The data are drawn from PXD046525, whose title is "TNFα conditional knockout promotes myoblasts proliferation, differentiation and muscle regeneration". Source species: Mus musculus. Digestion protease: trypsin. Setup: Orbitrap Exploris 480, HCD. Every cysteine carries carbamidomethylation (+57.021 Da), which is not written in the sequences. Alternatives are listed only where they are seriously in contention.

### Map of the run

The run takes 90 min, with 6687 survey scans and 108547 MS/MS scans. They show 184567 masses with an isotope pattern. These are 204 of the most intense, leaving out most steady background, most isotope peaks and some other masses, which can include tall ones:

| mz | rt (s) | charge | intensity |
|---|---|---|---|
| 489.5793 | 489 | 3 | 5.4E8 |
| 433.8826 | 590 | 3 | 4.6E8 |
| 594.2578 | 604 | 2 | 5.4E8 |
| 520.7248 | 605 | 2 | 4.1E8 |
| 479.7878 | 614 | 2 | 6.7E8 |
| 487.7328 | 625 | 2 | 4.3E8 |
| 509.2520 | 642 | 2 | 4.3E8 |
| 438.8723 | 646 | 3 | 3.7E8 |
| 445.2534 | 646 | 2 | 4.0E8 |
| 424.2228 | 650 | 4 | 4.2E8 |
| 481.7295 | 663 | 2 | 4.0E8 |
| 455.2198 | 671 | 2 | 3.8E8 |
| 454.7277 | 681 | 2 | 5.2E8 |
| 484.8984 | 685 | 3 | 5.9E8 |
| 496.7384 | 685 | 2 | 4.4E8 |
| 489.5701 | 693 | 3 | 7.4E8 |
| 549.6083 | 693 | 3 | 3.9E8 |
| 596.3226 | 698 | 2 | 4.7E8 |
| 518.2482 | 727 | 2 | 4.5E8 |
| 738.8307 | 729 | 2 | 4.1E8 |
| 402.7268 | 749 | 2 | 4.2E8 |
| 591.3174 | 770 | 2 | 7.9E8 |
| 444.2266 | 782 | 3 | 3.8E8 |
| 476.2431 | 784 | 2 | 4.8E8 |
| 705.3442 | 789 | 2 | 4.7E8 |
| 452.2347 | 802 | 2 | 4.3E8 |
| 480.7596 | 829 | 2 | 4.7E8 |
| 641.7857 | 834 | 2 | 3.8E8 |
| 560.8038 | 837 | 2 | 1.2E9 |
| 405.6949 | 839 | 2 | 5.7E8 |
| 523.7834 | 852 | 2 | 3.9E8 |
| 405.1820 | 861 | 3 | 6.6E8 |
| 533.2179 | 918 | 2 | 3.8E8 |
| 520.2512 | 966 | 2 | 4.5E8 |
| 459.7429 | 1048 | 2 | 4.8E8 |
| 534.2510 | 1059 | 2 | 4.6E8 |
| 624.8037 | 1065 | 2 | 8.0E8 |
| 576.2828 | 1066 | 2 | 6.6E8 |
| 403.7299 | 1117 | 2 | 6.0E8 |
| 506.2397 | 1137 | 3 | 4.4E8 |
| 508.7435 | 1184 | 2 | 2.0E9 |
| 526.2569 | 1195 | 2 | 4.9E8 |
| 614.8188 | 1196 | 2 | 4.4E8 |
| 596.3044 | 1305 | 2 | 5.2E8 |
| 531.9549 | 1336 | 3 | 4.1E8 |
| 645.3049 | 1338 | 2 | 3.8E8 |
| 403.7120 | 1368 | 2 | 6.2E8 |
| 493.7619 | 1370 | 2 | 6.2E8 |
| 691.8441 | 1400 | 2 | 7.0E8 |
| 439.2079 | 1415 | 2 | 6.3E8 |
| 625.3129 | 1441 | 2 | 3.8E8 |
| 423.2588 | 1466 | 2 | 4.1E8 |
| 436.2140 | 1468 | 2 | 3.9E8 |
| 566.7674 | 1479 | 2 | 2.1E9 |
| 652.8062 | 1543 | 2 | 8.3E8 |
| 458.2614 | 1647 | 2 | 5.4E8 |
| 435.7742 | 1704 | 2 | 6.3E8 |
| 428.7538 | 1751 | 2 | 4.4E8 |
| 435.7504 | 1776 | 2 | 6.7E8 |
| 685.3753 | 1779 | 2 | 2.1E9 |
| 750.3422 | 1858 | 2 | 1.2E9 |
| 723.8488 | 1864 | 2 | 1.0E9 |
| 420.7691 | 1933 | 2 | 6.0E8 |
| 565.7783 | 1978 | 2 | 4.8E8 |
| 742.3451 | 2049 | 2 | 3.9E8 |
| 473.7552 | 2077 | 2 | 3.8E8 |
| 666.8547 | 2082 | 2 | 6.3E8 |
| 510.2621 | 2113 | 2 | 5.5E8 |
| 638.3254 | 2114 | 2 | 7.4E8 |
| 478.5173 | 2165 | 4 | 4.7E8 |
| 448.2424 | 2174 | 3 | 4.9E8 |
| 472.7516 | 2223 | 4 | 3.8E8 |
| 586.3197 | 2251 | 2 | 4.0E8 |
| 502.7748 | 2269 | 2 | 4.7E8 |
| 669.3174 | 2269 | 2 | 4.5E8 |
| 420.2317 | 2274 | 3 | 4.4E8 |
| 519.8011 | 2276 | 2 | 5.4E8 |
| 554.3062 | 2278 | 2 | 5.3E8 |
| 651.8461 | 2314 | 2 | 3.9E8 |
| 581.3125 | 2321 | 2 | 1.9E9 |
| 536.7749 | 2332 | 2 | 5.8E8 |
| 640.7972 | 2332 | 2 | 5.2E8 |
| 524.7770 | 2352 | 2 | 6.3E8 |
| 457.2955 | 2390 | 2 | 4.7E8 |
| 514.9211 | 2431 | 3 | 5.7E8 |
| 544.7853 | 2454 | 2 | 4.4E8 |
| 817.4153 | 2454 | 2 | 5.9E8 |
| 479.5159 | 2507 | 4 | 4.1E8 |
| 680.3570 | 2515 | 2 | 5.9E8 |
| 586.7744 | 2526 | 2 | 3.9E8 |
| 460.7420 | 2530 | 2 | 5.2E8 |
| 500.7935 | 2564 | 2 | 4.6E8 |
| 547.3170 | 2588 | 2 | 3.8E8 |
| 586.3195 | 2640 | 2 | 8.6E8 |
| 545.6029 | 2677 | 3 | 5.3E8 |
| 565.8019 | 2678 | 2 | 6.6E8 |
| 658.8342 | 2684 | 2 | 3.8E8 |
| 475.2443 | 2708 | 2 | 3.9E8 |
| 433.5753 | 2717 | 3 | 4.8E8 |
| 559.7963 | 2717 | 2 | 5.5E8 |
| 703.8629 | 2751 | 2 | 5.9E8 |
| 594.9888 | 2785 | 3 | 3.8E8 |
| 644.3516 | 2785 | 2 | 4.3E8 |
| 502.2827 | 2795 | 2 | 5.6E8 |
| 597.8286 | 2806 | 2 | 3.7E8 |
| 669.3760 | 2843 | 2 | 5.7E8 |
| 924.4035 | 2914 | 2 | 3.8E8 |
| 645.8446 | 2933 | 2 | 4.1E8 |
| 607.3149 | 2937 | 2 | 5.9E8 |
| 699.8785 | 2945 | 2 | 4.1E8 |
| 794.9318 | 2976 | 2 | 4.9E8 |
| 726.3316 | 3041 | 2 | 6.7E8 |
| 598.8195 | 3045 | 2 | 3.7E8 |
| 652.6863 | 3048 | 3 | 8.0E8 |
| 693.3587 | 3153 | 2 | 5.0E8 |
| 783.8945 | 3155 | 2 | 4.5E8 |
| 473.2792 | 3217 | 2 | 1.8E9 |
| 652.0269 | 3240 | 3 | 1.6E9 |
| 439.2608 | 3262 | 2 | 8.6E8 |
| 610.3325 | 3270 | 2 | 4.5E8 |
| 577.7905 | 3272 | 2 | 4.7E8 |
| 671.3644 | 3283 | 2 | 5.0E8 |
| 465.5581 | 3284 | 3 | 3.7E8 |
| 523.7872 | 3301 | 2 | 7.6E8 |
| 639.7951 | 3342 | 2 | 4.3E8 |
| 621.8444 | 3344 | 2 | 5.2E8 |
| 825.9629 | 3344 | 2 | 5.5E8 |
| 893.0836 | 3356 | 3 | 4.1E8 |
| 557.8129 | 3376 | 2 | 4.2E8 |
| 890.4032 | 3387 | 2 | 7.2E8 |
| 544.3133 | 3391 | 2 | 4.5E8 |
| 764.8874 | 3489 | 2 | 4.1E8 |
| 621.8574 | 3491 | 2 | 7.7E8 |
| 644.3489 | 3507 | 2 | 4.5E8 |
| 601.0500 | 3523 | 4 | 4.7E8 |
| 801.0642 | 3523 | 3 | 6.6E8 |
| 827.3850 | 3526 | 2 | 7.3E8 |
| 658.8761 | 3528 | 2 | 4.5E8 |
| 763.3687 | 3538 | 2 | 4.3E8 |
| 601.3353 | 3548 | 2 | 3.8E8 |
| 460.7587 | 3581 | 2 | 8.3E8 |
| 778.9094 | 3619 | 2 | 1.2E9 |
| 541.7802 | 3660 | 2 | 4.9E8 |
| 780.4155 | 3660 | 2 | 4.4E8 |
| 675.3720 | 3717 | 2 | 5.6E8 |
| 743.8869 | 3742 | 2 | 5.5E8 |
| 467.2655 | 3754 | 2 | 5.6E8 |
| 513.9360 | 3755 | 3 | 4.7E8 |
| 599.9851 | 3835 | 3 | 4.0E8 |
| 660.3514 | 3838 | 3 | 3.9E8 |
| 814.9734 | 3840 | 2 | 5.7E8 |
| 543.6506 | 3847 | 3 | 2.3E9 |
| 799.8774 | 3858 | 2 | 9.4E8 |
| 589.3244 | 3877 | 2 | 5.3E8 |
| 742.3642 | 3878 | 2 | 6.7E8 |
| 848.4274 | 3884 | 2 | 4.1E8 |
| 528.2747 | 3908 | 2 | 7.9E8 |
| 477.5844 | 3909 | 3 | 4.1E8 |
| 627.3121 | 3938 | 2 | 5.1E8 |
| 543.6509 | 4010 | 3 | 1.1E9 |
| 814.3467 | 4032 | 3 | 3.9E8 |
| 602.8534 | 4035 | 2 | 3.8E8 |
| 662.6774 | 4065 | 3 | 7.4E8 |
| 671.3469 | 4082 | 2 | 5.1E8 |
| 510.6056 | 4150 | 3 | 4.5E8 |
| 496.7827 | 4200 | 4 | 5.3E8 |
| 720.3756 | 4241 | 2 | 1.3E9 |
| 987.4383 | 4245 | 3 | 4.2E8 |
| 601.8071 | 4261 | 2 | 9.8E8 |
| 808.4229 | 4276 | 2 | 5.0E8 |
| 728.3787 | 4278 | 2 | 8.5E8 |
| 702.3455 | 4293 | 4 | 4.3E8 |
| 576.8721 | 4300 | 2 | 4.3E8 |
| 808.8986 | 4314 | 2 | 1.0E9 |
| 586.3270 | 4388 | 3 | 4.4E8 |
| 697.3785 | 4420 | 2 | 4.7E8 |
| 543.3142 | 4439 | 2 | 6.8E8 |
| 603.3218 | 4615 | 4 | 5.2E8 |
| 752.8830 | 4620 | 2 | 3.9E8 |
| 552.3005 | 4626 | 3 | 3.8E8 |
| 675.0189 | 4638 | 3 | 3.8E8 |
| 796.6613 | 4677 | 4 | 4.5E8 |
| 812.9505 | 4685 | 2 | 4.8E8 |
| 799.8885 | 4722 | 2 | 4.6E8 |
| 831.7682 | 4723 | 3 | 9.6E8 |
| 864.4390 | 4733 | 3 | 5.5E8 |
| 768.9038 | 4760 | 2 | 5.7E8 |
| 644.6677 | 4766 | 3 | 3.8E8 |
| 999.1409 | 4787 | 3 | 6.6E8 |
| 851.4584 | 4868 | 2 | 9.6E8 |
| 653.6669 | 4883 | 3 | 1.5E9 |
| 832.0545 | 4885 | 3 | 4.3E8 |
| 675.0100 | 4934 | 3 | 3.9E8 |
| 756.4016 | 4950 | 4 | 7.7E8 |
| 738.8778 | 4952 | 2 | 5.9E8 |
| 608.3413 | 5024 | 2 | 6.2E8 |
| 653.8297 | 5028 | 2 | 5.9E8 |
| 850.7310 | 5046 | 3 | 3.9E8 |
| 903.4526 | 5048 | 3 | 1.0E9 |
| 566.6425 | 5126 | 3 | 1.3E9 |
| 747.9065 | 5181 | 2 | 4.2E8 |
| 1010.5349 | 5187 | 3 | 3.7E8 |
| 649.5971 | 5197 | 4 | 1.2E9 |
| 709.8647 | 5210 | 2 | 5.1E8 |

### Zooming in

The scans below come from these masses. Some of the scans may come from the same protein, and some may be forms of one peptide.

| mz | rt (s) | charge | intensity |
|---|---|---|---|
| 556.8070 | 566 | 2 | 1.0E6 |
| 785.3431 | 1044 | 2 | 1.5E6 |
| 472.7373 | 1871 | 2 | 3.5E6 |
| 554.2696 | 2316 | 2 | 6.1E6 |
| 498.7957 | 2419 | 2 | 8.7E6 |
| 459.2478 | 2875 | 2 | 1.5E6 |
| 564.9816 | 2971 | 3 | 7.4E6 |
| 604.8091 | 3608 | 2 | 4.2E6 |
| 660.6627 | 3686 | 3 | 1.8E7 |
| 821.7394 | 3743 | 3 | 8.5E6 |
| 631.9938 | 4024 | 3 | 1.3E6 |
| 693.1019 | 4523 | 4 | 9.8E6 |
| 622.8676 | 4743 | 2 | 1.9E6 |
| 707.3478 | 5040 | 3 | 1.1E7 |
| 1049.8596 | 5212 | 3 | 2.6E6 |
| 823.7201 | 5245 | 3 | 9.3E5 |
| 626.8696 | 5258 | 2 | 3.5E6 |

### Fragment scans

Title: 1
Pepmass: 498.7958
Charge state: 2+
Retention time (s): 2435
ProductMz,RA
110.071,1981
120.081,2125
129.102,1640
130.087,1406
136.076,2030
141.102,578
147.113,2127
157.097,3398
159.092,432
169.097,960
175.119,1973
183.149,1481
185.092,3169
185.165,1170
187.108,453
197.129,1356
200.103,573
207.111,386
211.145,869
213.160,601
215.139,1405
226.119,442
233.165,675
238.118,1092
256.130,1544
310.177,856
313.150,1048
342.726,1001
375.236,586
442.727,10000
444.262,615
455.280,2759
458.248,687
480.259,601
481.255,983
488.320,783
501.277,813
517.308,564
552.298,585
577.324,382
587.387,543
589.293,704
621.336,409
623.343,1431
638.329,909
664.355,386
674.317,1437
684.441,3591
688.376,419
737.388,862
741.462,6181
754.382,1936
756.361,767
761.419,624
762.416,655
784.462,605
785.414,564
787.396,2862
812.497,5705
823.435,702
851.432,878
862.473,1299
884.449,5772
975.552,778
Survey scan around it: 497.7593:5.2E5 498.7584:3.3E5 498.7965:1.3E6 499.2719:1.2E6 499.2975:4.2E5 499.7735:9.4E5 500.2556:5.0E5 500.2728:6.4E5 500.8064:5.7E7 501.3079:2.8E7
Candidate: SPAGPVLSIR (prob. 99%)
Explained peaks: 741.462 y(7), 812.497 y(8), 684.441 y(6), 157.097 a(2), 185.092 b(2), 455.280 y(9)^2, 175.119 y(1), 256.130 b(3), 238.118 b(3)-H2O, 313.150 b(4), 342.726 y(6)^2, 488.320 y(4), 375.236 y(3), 587.387 y(5), 226.119 internal-PAG

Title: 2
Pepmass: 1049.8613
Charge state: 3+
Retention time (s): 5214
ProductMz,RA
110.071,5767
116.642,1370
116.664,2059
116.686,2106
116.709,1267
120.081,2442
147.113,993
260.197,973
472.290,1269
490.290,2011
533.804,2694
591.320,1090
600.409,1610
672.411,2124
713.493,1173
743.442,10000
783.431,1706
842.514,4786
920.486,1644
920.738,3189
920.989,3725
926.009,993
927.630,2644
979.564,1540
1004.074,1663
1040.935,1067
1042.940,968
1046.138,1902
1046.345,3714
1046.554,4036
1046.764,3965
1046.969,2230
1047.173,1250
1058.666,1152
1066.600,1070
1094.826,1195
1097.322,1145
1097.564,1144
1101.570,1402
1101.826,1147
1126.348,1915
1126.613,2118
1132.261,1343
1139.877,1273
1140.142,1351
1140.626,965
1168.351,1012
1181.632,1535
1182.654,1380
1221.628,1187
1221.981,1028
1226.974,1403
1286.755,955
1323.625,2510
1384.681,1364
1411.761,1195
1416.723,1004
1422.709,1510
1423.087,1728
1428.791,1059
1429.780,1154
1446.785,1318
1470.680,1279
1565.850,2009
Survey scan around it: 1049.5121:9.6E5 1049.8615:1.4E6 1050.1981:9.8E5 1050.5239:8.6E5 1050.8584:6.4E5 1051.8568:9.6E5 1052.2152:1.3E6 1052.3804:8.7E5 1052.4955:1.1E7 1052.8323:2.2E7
Candidate: LVTVHQGESEDGAFTECNNMTLINLLLK with an M+1 precursor (prob. 90%)
Explained peaks: 110.071 immonium H, 927.630 y(8), 1323.625 b(13), 120.081 immonium F, 600.409 y(5), 1446.785 y(12), 1470.680 b(14), 713.493 y(6), 1058.666 y(9), 147.113 y(1), 260.197 y(2), 1286.755 y(11)

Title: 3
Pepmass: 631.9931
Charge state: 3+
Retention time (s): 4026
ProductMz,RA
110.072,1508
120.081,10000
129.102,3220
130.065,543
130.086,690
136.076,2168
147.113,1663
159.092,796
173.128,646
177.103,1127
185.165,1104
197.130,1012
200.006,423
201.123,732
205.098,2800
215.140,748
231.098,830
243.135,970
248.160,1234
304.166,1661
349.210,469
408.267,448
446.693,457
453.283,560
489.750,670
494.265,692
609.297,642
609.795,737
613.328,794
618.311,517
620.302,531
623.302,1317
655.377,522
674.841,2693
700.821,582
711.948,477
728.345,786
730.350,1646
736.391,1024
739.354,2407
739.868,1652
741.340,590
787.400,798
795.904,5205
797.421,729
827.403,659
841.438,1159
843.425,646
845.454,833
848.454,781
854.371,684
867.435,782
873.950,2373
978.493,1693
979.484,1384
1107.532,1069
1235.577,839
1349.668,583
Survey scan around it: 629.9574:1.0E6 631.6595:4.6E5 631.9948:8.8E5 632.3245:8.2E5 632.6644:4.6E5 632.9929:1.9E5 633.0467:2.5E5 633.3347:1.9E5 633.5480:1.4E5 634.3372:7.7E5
Candidate: FGVLELQEHLDTYTTK (prob. 99%)
Explained peaks: 120.081 immonium F, 795.904 y(13)^2, 129.102 y(1)-H2O, 205.098 b(2), 674.841 y(11)^2, 739.354 y(12)^2, 873.950 y(15)^2, 136.076 immonium Y, 978.493 y(8), 147.113 y(1), 304.166 b(3), 730.350 y(12)-H2O^2, 110.072 immonium H, 248.160 y(2), 841.438 y(7), 177.103 a(2), 1107.532 y(9), 243.135 internal-LE, 1235.577 y(10), 787.400 y(13)-NH3^2, 613.328 y(5), 728.345 y(6), 215.140 internal-LE-CO, 609.795 y(10)-NH3^2, 494.265 y(4)-H2O, 130.086 y(1)-NH3, 489.750 y(8)^2, 609.297 y(10)-H2O^2, 349.210 y(3)

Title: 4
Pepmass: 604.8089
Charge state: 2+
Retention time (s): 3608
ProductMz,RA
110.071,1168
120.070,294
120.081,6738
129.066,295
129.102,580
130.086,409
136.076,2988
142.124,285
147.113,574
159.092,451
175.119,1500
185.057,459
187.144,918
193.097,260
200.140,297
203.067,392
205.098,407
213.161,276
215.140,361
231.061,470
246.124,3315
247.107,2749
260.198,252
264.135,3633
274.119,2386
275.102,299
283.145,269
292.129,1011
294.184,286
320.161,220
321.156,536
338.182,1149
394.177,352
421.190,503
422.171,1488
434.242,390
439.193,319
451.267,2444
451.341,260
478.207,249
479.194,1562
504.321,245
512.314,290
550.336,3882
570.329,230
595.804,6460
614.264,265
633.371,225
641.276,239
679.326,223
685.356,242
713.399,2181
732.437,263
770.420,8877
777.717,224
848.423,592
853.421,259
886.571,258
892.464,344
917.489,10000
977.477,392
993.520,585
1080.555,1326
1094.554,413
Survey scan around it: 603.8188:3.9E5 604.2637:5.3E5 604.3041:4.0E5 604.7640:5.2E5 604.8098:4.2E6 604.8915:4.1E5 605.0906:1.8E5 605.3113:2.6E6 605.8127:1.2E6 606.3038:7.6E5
Candidate: QYFGYVLYR (prob. 99%)
Explained peaks: 917.489 y(7), 770.420 y(6), 120.081 immonium F, 595.804 prec-H2O^2, 550.336 y(4), 264.135 a(2), 136.076 immonium Y, 451.267 y(3), 274.119 b(2)-H2O, 713.399 y(5), 479.194 b(4)-NH3, 175.119 y(1), 422.171 b(3)-NH3, 1080.555 y(8), 338.182 y(2), 292.129 b(2), 321.156 y(2)-NH3, 421.190 b(3)-H2O, 205.098 internal-FG, 434.242 y(3)-NH3, 275.102 b(2)-NH3, 213.161 internal-VL, 853.421 b(7)-H2O, 478.207 b(4)-H2O, 641.276 b(5)-H2O, 320.161 internal-GYV

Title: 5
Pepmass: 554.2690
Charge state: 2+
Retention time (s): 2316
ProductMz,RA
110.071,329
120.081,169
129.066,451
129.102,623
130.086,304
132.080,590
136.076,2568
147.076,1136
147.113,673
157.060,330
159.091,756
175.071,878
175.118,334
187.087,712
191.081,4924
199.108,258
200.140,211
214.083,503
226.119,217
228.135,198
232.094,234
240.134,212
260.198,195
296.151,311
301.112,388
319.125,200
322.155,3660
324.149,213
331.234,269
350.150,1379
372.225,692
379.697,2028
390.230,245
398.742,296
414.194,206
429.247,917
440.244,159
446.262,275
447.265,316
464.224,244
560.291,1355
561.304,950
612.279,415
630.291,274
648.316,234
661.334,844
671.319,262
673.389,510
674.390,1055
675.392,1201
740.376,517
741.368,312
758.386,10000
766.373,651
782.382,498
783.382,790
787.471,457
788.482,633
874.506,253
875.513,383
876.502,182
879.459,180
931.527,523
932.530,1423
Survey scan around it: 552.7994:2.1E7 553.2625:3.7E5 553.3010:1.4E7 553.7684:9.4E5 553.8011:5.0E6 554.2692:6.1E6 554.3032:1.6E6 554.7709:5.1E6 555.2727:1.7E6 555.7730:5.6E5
Candidate: YWPTMGPQK (prob. 99%)
Explained peaks: 758.386 y(7), 322.155 a(2), 136.076 immonium Y, 379.697 y(7)^2, 350.150 b(2), 560.291 y(5), 429.247 y(4), 661.334 y(6), 159.091 immonium W, 372.225 y(3), 147.113 y(1), 129.102 y(1)-H2O, 740.376 y(7)-H2O, 612.279 internal-PTMGPQ, 130.086 y(1)-NH3, 199.108 internal-PT, 464.224 y(8)-NH3^2, 226.119 internal-PQ

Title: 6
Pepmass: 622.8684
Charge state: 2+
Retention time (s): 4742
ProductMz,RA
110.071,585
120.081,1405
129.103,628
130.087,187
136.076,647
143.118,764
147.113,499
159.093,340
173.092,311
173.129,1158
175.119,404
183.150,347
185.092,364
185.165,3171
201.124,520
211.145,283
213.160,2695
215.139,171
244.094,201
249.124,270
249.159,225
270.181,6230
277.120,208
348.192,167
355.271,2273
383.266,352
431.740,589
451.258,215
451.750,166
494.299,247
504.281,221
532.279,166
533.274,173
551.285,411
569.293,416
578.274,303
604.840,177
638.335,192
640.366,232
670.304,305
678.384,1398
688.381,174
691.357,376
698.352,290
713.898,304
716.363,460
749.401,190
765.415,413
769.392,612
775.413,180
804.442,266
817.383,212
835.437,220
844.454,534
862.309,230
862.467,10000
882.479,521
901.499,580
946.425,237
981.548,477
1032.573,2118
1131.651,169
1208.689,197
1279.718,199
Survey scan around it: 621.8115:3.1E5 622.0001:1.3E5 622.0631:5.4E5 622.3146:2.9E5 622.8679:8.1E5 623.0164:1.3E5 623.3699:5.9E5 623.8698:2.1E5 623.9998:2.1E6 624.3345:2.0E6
Candidate: IVGIPSPSSLFK (prob. 99%)
Explained peaks: 862.467 y(8), 270.181 b(3), 185.165 a(2), 213.160 b(2), 355.271 a(4), 1032.573 y(10), 120.081 immonium F, 678.384 y(6), 173.129 internal-SL-CO, 129.103 y(1)-H2O, 431.740 y(8)^2, 844.454 y(8)-H2O, 201.124 internal-SL, 147.113 y(1), 569.293 internal-PSPSSL, 765.415 y(7), 185.092 internal-PS, 383.266 b(4), 183.150 internal-IP-CO, 211.145 internal-IP, 494.299 y(4), 130.087 y(1)-NH3, 1131.651 y(11), 348.192 internal-SLF, 532.279 internal-PSSLF
Likely co-fragmented peptide: EATEKEFEPLLNWMK, 3+, precursor 622.31. Ions: 578.274 y(4), 691.357 y(5), 804.442 y(6), 901.499 y(7)

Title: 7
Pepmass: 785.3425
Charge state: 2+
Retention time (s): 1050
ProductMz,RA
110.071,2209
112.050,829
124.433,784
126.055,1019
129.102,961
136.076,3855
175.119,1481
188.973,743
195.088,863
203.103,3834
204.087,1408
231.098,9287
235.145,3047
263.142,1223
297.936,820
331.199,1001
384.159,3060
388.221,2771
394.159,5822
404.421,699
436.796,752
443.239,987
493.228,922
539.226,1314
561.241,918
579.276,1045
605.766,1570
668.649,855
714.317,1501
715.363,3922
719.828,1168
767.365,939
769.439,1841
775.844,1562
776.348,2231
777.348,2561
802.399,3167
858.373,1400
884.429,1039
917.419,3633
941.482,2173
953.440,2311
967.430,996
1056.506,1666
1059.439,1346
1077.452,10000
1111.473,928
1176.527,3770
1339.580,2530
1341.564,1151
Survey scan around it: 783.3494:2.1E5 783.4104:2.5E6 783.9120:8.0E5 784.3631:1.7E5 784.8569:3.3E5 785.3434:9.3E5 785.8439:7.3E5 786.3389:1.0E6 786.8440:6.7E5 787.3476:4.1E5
Candidate: TEYVCDSPTEGPSK (prob. 99%)
Explained peaks: 1077.452 y(10), 231.098 b(2), 394.159 b(3), 715.363 y(7), 136.076 immonium Y, 203.103 a(2), 1176.527 y(11), 917.419 y(9), 802.399 y(8), 235.145 internal-YV-CO, 388.221 y(4), 1339.580 y(12), 776.348 prec-H2O^2, 1059.439 y(10)-H2O, 539.226 y(10)^2, 263.142 internal-YV, 331.199 y(3), 129.102 y(1)-H2O, 493.228 b(4)

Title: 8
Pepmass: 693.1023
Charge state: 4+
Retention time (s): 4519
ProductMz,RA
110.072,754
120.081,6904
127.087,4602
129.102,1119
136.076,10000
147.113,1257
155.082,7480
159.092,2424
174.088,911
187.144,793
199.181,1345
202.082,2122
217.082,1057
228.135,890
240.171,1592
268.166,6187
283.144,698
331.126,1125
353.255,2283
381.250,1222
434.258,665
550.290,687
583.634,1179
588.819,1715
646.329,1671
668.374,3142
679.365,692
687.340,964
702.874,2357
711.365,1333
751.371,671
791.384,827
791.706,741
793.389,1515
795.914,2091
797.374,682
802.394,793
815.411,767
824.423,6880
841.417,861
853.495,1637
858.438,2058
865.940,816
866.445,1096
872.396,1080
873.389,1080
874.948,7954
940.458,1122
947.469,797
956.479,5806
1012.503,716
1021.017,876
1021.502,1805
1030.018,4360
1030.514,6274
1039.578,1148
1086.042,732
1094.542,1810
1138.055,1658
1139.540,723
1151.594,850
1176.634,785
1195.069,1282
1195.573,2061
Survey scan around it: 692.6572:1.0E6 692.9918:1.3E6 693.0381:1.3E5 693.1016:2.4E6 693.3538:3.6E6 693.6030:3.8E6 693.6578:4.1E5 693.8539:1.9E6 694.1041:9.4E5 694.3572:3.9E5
Candidate: GPLINSEFYTGWLDHWGKPHSTVK (prob. 99%)
Explained peaks: 136.076 immonium Y, 874.948 y(15)^2, 155.082 b(2), 120.081 immonium F, 824.423 y(14)^2, 1030.514 y(17)^2 isotope, 268.166 b(3), 956.479 y(16)^2, 127.087 a(2), 1030.018 y(17)^2, 668.374 y(6), 159.092 immonium W, 702.874 y(12)^2, 353.255 a(4), 202.082 internal-NS, 795.914 y(13)^2, 1195.573 y(20)^2 isotope, 858.438 b(8), 1094.542 y(18)^2, 1021.502 b(9), 588.819 y(10)^2, 646.329 y(11)^2, 1138.055 y(19)^2, 853.495 y(8), 240.171 a(3), 711.365 b(7), 1195.069 y(20)^2, 147.113 y(1), 381.250 b(4), 583.634 y(15)^3, 1039.578 y(9), 331.126 internal-NSE, 129.102 y(1)-H2O, 866.445 y(15)-H2O^2 isotope, 217.082 internal-SE, 174.088 internal-NS-CO, 228.135 internal-IN, 1021.017 y(17)-H2O^2, 841.417 b(8)-NH3, 865.940 y(15)-H2O^2, 947.469 y(16)-H2O^2, 1176.634 y(10), 815.411 y(14)-H2O^2, 110.072 immonium H, 434.258 y(4)

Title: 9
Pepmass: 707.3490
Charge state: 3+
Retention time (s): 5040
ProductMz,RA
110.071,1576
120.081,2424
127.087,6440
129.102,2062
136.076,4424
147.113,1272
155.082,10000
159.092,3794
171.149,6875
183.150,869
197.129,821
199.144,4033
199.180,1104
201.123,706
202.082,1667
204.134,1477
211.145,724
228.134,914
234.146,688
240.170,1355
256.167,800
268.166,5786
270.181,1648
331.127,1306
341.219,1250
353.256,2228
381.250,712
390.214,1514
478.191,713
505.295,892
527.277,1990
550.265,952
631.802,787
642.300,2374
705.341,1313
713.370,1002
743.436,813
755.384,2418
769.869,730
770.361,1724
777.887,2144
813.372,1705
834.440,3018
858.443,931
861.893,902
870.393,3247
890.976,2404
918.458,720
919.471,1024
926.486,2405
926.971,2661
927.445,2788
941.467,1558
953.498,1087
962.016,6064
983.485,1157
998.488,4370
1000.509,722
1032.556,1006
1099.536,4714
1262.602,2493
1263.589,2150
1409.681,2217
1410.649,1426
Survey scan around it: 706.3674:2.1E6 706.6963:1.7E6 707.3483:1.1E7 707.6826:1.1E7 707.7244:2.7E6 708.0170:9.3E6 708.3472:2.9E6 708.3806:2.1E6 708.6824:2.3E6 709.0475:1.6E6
Against scan 8, the neutral mass is about 649.35 Da lighter. The peaks in common include that scan's b(2), b(3), b(4), b(8) and y(1). Shifted by that mass, divided by the ion's charge: that scan's y(8) to 204.134 (y(2) here), y(9) to 390.214 (y(3) here), y(10) to 527.277 (y(4) here), y(15)^2 to 550.265 (y(9)^2 here), y(16)^2 to 631.802 (y(10)^2 here).
Candidate: GPLINSEFYTGWLDHWGK (prob. 99%)
Explained peaks: 155.082 b(2), 127.087 a(2), 268.166 b(3), 1099.536 y(9), 136.076 immonium Y, 998.488 y(8), 159.092 immonium W, 870.393 y(14)^2, 1262.602 y(10), 120.081 immonium F, 755.384 y(6), 642.300 y(5), 353.256 a(4), 1409.681 y(11), 129.102 y(1)-H2O, 527.277 y(4), 813.372 y(13)^2, 202.082 internal-NS, 110.071 immonium H, 941.467 y(7), 390.214 y(3), 204.134 y(2), 240.170 a(3), 705.341 y(11)^2, 331.127 internal-NSE, 147.113 y(1), 341.219 internal-LIN, 983.485 y(16)^2, 550.265 y(9)^2, 858.443 b(8), 228.134 internal-IN, 861.893 y(14)-NH3^2, 183.150 internal-PL-CO, 631.802 y(10)^2, 769.869 y(12)^2, 211.145 internal-PL, 478.191 internal-NSEF, 381.250 b(4)

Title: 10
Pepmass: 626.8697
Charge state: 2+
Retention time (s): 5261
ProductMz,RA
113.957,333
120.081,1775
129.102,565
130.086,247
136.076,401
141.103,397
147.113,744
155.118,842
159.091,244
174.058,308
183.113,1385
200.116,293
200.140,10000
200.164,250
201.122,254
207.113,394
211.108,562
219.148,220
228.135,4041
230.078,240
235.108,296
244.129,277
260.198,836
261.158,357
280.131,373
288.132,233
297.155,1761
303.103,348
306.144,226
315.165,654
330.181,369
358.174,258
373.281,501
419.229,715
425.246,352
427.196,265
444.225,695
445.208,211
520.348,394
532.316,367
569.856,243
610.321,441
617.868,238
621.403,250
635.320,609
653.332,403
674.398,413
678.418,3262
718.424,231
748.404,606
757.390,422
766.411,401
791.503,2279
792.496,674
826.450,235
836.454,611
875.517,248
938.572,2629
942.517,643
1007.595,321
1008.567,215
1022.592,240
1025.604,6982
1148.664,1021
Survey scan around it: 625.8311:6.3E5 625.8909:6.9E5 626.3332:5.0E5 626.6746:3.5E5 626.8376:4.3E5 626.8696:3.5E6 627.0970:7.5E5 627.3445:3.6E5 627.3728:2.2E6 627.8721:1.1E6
Candidate: NLSFLGTFILK (prob. 99%)
Explained peaks: 200.140 a(2), 1025.604 y(9), 228.135 b(2), 678.418 y(6), 938.572 y(8), 791.503 y(7), 120.081 immonium F, 297.155 b(3)-H2O, 183.113 internal-LS-H2O, 260.198 y(2), 147.113 y(1), 419.229 internal-FLGT, 444.225 b(4)-H2O, 315.165 b(3), 129.102 y(1)-H2O, 211.108 b(2)-NH3, 373.281 y(3), 207.113 internal-SF-CO, 520.348 y(4), 261.158 internal-FL, 1007.595 y(9)-H2O, 235.108 internal-SF, 201.122 internal-LS, 621.403 y(5), 130.086 y(1)-NH3, 617.868 prec-H2O^2, 306.144 internal-GTF, 1008.567 y(9)-NH3, 445.208 b(4)-NH3

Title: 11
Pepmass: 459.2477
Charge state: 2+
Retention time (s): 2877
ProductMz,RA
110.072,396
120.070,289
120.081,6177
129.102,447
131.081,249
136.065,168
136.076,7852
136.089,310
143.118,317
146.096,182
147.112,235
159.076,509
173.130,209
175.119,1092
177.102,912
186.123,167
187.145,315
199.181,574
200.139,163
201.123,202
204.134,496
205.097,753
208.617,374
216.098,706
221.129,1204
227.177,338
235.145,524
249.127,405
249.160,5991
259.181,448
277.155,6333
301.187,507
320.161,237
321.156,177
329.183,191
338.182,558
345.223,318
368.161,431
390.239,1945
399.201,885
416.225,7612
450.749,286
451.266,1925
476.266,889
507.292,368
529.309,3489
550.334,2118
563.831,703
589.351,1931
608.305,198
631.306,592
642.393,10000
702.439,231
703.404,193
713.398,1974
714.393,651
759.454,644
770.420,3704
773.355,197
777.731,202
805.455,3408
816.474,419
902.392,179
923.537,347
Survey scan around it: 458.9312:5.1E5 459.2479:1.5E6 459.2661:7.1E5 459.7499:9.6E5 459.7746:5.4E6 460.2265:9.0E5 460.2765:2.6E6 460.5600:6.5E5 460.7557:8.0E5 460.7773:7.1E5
Against scan 4, this peptide measures about 291.12 Da lighter. Shared peaks include that scan's y(1), y(2), y(3), y(4), y(5) and y(6).
Candidate: FGYVLYR (prob. 99%)
Explained peaks: 136.076 immonium Y, 120.081 immonium F, 770.420 y(6), 550.334 y(4), 713.398 y(5), 451.266 y(3), 175.119 y(1), 177.102 a(2), 205.097 b(2), 338.182 y(2), 368.161 b(3), 320.161 internal-GYV, 321.156 y(2)-NH3

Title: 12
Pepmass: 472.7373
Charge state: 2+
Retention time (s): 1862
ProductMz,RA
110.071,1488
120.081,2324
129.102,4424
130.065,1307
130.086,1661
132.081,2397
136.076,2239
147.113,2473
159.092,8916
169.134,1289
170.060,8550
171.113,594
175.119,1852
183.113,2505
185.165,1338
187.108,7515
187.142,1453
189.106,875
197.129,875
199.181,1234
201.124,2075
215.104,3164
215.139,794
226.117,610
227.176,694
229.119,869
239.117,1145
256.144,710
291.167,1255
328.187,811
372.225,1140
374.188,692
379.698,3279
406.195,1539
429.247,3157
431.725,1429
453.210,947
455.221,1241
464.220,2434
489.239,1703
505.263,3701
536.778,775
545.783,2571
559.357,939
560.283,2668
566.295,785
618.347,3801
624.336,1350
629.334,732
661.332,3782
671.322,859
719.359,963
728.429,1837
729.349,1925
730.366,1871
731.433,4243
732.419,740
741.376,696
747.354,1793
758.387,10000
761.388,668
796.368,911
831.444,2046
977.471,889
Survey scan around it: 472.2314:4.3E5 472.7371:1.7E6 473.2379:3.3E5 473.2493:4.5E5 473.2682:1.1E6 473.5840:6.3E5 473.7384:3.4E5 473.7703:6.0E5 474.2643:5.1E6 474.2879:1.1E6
Against scan 5, the neutral mass is about 163.06 Da lighter. Recurring here: scan 5's y(1), y(3), y(4), y(5), y(6), y(7) and y(7)^2.
Candidate: WPTMGPQK (prob. 99%)
Explained peaks: 758.387 y(7), 159.092 immonium W, 129.102 y(1)-H2O, 661.332 y(6), 379.698 y(7)^2, 429.247 y(4), 560.283 y(5), 147.113 y(1), 464.220 prec-NH3^2, 130.086 y(1)-NH3, 372.225 y(3), 256.144 a(2)

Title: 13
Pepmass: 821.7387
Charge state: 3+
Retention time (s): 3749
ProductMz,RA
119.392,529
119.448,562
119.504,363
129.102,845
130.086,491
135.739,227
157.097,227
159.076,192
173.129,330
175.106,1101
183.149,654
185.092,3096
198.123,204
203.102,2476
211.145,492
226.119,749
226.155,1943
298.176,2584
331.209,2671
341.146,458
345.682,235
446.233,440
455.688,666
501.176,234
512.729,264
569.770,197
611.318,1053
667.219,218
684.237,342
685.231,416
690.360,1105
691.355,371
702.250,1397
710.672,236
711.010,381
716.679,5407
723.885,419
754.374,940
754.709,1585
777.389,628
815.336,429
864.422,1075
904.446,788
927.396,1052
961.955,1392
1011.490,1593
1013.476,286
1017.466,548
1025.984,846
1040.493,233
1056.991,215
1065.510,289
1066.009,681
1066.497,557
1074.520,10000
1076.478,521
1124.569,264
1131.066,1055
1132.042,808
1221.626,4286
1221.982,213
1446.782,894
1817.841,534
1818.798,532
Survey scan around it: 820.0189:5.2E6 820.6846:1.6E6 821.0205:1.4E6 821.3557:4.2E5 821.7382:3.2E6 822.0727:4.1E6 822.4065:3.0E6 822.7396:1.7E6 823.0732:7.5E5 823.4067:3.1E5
Candidate: TTLPQDCSNPKPIFSSPFN[Deamidated]GVR (prob. 99%)
Explained peaks: 1074.520 y(19)^2, 716.679 y(19)^3, 1221.626 y(11), 185.092 b(2)-H2O, 331.209 y(3), 298.176 b(3)-H2O, 203.102 b(2), 226.155 internal-PK, 1011.490 y(9), 754.709 y(20)^3 isotope, 702.250 internal-PQDCSN, 961.955 y(17)^2, 690.360 y(6), 175.106 a(2), 864.422 y(8), 1131.066 y(20)^2, 611.318 y(11)^2, 754.374 y(20)^3, 1446.782 y(13), 1025.984 y(18)^2, 129.102 internal-GV-CO, 904.446 y(16)^2, 226.119 internal-PQ, 1066.009 y(19)-NH3^2, 183.149 internal-LP-CO, 777.389 y(7), 1017.466 y(18)-NH3^2, 211.145 internal-LP, 341.146 internal-PQD, 446.233 y(4), 723.885 y(13)^2, 1065.510 y(19)-H2O^2, 1124.569 y(10), 345.682 y(6)^2, 501.176 internal-PQDC, 157.097 internal-GV, 198.123 internal-PQ-CO

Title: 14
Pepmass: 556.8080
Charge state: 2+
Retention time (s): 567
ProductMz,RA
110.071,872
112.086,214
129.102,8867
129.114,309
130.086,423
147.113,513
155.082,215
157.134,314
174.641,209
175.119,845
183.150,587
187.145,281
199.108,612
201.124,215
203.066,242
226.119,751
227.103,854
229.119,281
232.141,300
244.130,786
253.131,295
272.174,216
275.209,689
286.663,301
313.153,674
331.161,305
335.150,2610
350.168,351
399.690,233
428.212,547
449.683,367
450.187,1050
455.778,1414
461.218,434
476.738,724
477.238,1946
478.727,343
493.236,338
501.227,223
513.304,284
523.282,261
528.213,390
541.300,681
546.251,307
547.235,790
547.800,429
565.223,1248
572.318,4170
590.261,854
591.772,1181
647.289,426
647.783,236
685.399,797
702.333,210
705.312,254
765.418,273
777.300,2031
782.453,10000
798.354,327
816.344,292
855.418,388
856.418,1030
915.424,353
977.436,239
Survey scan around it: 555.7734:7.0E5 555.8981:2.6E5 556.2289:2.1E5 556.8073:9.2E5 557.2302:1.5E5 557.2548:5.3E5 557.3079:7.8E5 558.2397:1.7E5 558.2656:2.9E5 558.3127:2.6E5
Candidate: SDKPIPAGTAR (prob. 99%)
Explained peaks: 782.453 y(8), 572.318 y(6), 455.778 y(9)^2, 175.119 y(1), 685.399 y(7), 226.119 internal-PAG, 541.300 b(5), 313.153 b(3)-H2O, 428.212 b(4), 547.800 prec-H2O^2, 129.114 immonium R, 331.161 b(3), 286.663 y(6)^2, 513.304 a(5), 765.418 y(8)-NH3, 523.282 b(5)-H2O, 203.066 b(2), 112.086 immonium R-NH3

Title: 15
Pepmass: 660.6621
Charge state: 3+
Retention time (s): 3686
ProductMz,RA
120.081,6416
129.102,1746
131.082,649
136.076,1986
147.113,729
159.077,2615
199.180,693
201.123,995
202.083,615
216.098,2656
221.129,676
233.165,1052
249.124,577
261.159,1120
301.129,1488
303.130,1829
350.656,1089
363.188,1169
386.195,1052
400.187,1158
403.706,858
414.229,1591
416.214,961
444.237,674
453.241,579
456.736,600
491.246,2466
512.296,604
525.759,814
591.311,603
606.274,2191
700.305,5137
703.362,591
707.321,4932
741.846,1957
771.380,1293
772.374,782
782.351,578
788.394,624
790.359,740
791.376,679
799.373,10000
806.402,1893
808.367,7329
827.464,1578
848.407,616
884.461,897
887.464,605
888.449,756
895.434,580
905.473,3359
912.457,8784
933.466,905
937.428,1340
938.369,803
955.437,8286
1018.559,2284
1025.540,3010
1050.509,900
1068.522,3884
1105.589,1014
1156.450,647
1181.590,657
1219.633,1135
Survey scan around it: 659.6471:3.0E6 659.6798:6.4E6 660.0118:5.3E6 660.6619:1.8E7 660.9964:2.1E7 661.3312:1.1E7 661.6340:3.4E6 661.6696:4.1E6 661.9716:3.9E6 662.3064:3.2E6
Candidate: YHLGNDVILFTTDGASEK (prob. 99%)
Explained peaks: 799.373 b(7), 912.457 b(8), 955.437 y(9), 808.367 y(8), 120.081 immonium F, 700.305 b(6), 707.321 y(7), 1068.522 y(10), 1025.540 b(9), 216.098 internal-GAS, 159.077 internal-AS, 491.246 y(5), 606.274 y(6), 136.076 immonium Y, 129.102 y(1)-H2O, 301.129 b(2), 937.428 y(9)-H2O, 771.380 a(7), 363.188 y(3), 400.187 b(7)^2, 261.159 internal-LF, 350.656 b(6)^2, 233.165 internal-LF-CO, 416.214 y(4)-H2O, 1050.509 y(10)-H2O, 884.461 a(8), 525.759 y(10)-H2O^2, 790.359 y(8)-H2O, 147.113 y(1), 221.129 internal-FT-CO, 131.082 internal-AS-CO, 591.311 y(11)^2, 456.736 b(8)^2, 895.434 b(8)-NH3, 782.351 b(7)-NH3, 249.124 internal-FT

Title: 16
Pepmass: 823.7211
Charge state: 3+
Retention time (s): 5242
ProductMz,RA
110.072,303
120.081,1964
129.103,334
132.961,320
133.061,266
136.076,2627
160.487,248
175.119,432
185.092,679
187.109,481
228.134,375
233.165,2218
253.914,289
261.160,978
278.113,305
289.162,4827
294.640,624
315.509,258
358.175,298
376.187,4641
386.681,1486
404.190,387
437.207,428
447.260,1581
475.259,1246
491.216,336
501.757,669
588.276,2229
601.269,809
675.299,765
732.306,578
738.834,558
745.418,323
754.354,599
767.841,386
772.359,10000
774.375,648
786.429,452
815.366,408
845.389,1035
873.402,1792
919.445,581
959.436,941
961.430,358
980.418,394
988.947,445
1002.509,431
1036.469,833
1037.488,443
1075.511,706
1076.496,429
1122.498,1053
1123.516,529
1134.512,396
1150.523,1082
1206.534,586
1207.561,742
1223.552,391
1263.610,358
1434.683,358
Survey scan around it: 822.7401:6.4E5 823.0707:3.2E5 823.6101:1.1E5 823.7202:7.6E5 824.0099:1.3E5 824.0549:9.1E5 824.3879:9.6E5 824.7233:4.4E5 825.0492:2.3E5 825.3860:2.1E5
Candidate: FIDVPTLCEMLNYTPSPSNDR (prob. 98%)
Explained peaks: 772.359 y(7), 376.187 b(3), 136.076 immonium Y, 588.276 y(5), 233.165 a(2), 120.081 immonium F, 873.402 y(8), 447.260 a(4), 386.681 y(7)^2, 475.259 b(4), 1150.523 y(10), 261.160 b(2), 1036.469 y(9), 601.269 internal-PTLCE, 675.299 y(6), 1075.511 b(9), 185.092 internal-PS, 294.640 y(5)^2, 754.354 y(7)-H2O, 1206.534 b(10), 732.306 internal-PTLCEM, 786.429 b(7), 988.947 y(17)-H2O^2, 175.119 y(1), 437.207 y(8)^2, 404.190 y(3), 228.134 internal-LN, 1263.610 y(11), 491.216 y(4), 278.113 internal-NY, 358.175 b(3)-H2O

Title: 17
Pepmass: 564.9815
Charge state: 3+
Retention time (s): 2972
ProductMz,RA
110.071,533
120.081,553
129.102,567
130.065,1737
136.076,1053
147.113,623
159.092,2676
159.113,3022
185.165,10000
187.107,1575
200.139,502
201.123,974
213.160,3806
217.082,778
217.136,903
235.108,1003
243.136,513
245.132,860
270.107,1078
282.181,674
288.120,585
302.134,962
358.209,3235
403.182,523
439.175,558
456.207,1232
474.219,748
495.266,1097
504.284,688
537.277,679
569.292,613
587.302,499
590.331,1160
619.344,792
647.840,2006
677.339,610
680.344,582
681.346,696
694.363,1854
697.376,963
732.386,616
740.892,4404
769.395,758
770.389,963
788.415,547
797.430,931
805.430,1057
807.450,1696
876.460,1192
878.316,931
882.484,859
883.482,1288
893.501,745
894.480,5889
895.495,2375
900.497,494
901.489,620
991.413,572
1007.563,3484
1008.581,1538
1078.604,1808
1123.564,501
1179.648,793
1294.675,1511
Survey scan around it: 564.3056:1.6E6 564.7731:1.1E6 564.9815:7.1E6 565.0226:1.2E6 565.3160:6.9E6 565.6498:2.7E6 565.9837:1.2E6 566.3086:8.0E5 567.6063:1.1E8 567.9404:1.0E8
Candidate: VLSVDTALSIQAHPNK (prob. 99%)
Explained peaks: 185.165 a(2), 894.480 y(8), 740.892 y(14)^2, 213.160 b(2), 1007.563 y(9), 358.209 y(3), 159.113 internal-SV-CO, 647.840 y(12)^2, 694.363 y(6), 1078.604 y(10), 807.450 y(7), 187.107 internal-SV, 1294.675 y(12), 590.331 y(11)^2, 495.266 y(4), 270.107 internal-DTA-H2O, 201.123 internal-LS, 697.376 y(13)^2, 302.134 internal-SVD, 797.430 y(15)^2, 1179.648 y(11), 217.082 internal-DT, 504.284 y(9)^2, 282.181 b(3)-H2O, 147.113 y(1), 677.339 y(6)-NH3, 288.120 internal-DTA, 129.102 y(1)-H2O, 110.071 immonium H, 403.182 internal-SVDT

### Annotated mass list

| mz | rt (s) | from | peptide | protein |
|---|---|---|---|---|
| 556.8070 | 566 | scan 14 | SDKPIPAGTAR | Eif4g3 |
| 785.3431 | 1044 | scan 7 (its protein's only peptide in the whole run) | TEYVCDSPTEGPSK | Vezt (rests on one peptide) |
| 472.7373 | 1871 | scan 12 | WPTMGPQK | Glb1 |
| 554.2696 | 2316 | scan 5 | YWPTMGPQK | Glb1 |
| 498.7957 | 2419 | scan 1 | SPAGPVLSIR | Pabpc4 |
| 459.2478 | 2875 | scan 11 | FGYVLYR | Glb1 |
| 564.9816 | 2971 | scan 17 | VLSVDTALSIQAHPNK | Mpi |
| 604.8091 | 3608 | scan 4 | QYFGYVLYR | Glb1 |
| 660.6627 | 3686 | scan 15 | YHLGNDVILFTTDGASEK | Glb1 |
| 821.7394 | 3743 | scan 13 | TTLPQDCSNPKPIFSSPFN[Deamidated]GVR | Glb1 |
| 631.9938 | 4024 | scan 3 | FGVLELQEHLDTYTTK | Fryl |
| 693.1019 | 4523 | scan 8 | GPLINSEFYTGWLDHWGKPHSTVK | Glb1 |
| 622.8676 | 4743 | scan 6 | IVGIPSPSSLFK | Fryl |
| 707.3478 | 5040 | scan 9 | GPLINSEFYTGWLDHWGK | Glb1 |
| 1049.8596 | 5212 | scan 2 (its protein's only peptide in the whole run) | LVTVHQGESEDGAFTECNNMTLINLLLK with an M+1 precursor | Dpagt1 (rests on one peptide) |
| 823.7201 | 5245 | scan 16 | FIDVPTLCEMLNYTPSPSNDR | Mpi (or a close relative) |
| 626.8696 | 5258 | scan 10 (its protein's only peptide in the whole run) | NLSFLGTFILK | Dpagt1 (rests on one peptide) |

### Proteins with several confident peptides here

- Scans 2 and 10: 2 peptides of UDP-N-acetylglucosamine--dolichyl-phosphate N-acetylglucosaminephosphotransferase (Dpagt1, P42867). These scans cover residues 327-337 and 344-371 of its 410 residues.
- Scans 3 and 6: 2 peptides of FRY like transcription coactivator (Fryl, F8VQ05). These scans cover residues 909-920 and 2777-2792 of its 3007 residues.
- Scans 4, 5, 8, 9, 11, 12, 13 and 15: 8 peptides of Beta-galactosidase (Glb1, P23780). These scans cover residues 210-227, 263-286, 412-442 and 593-601 of its 647 residues.
- Scans 16 and 17: 2 peptides of Mannose-6-phosphate isomerase (Mpi, Q924M7). These scans cover residues 100-115 and 302-322 of its 423 residues. 1 of the peptides could also come from a close relative.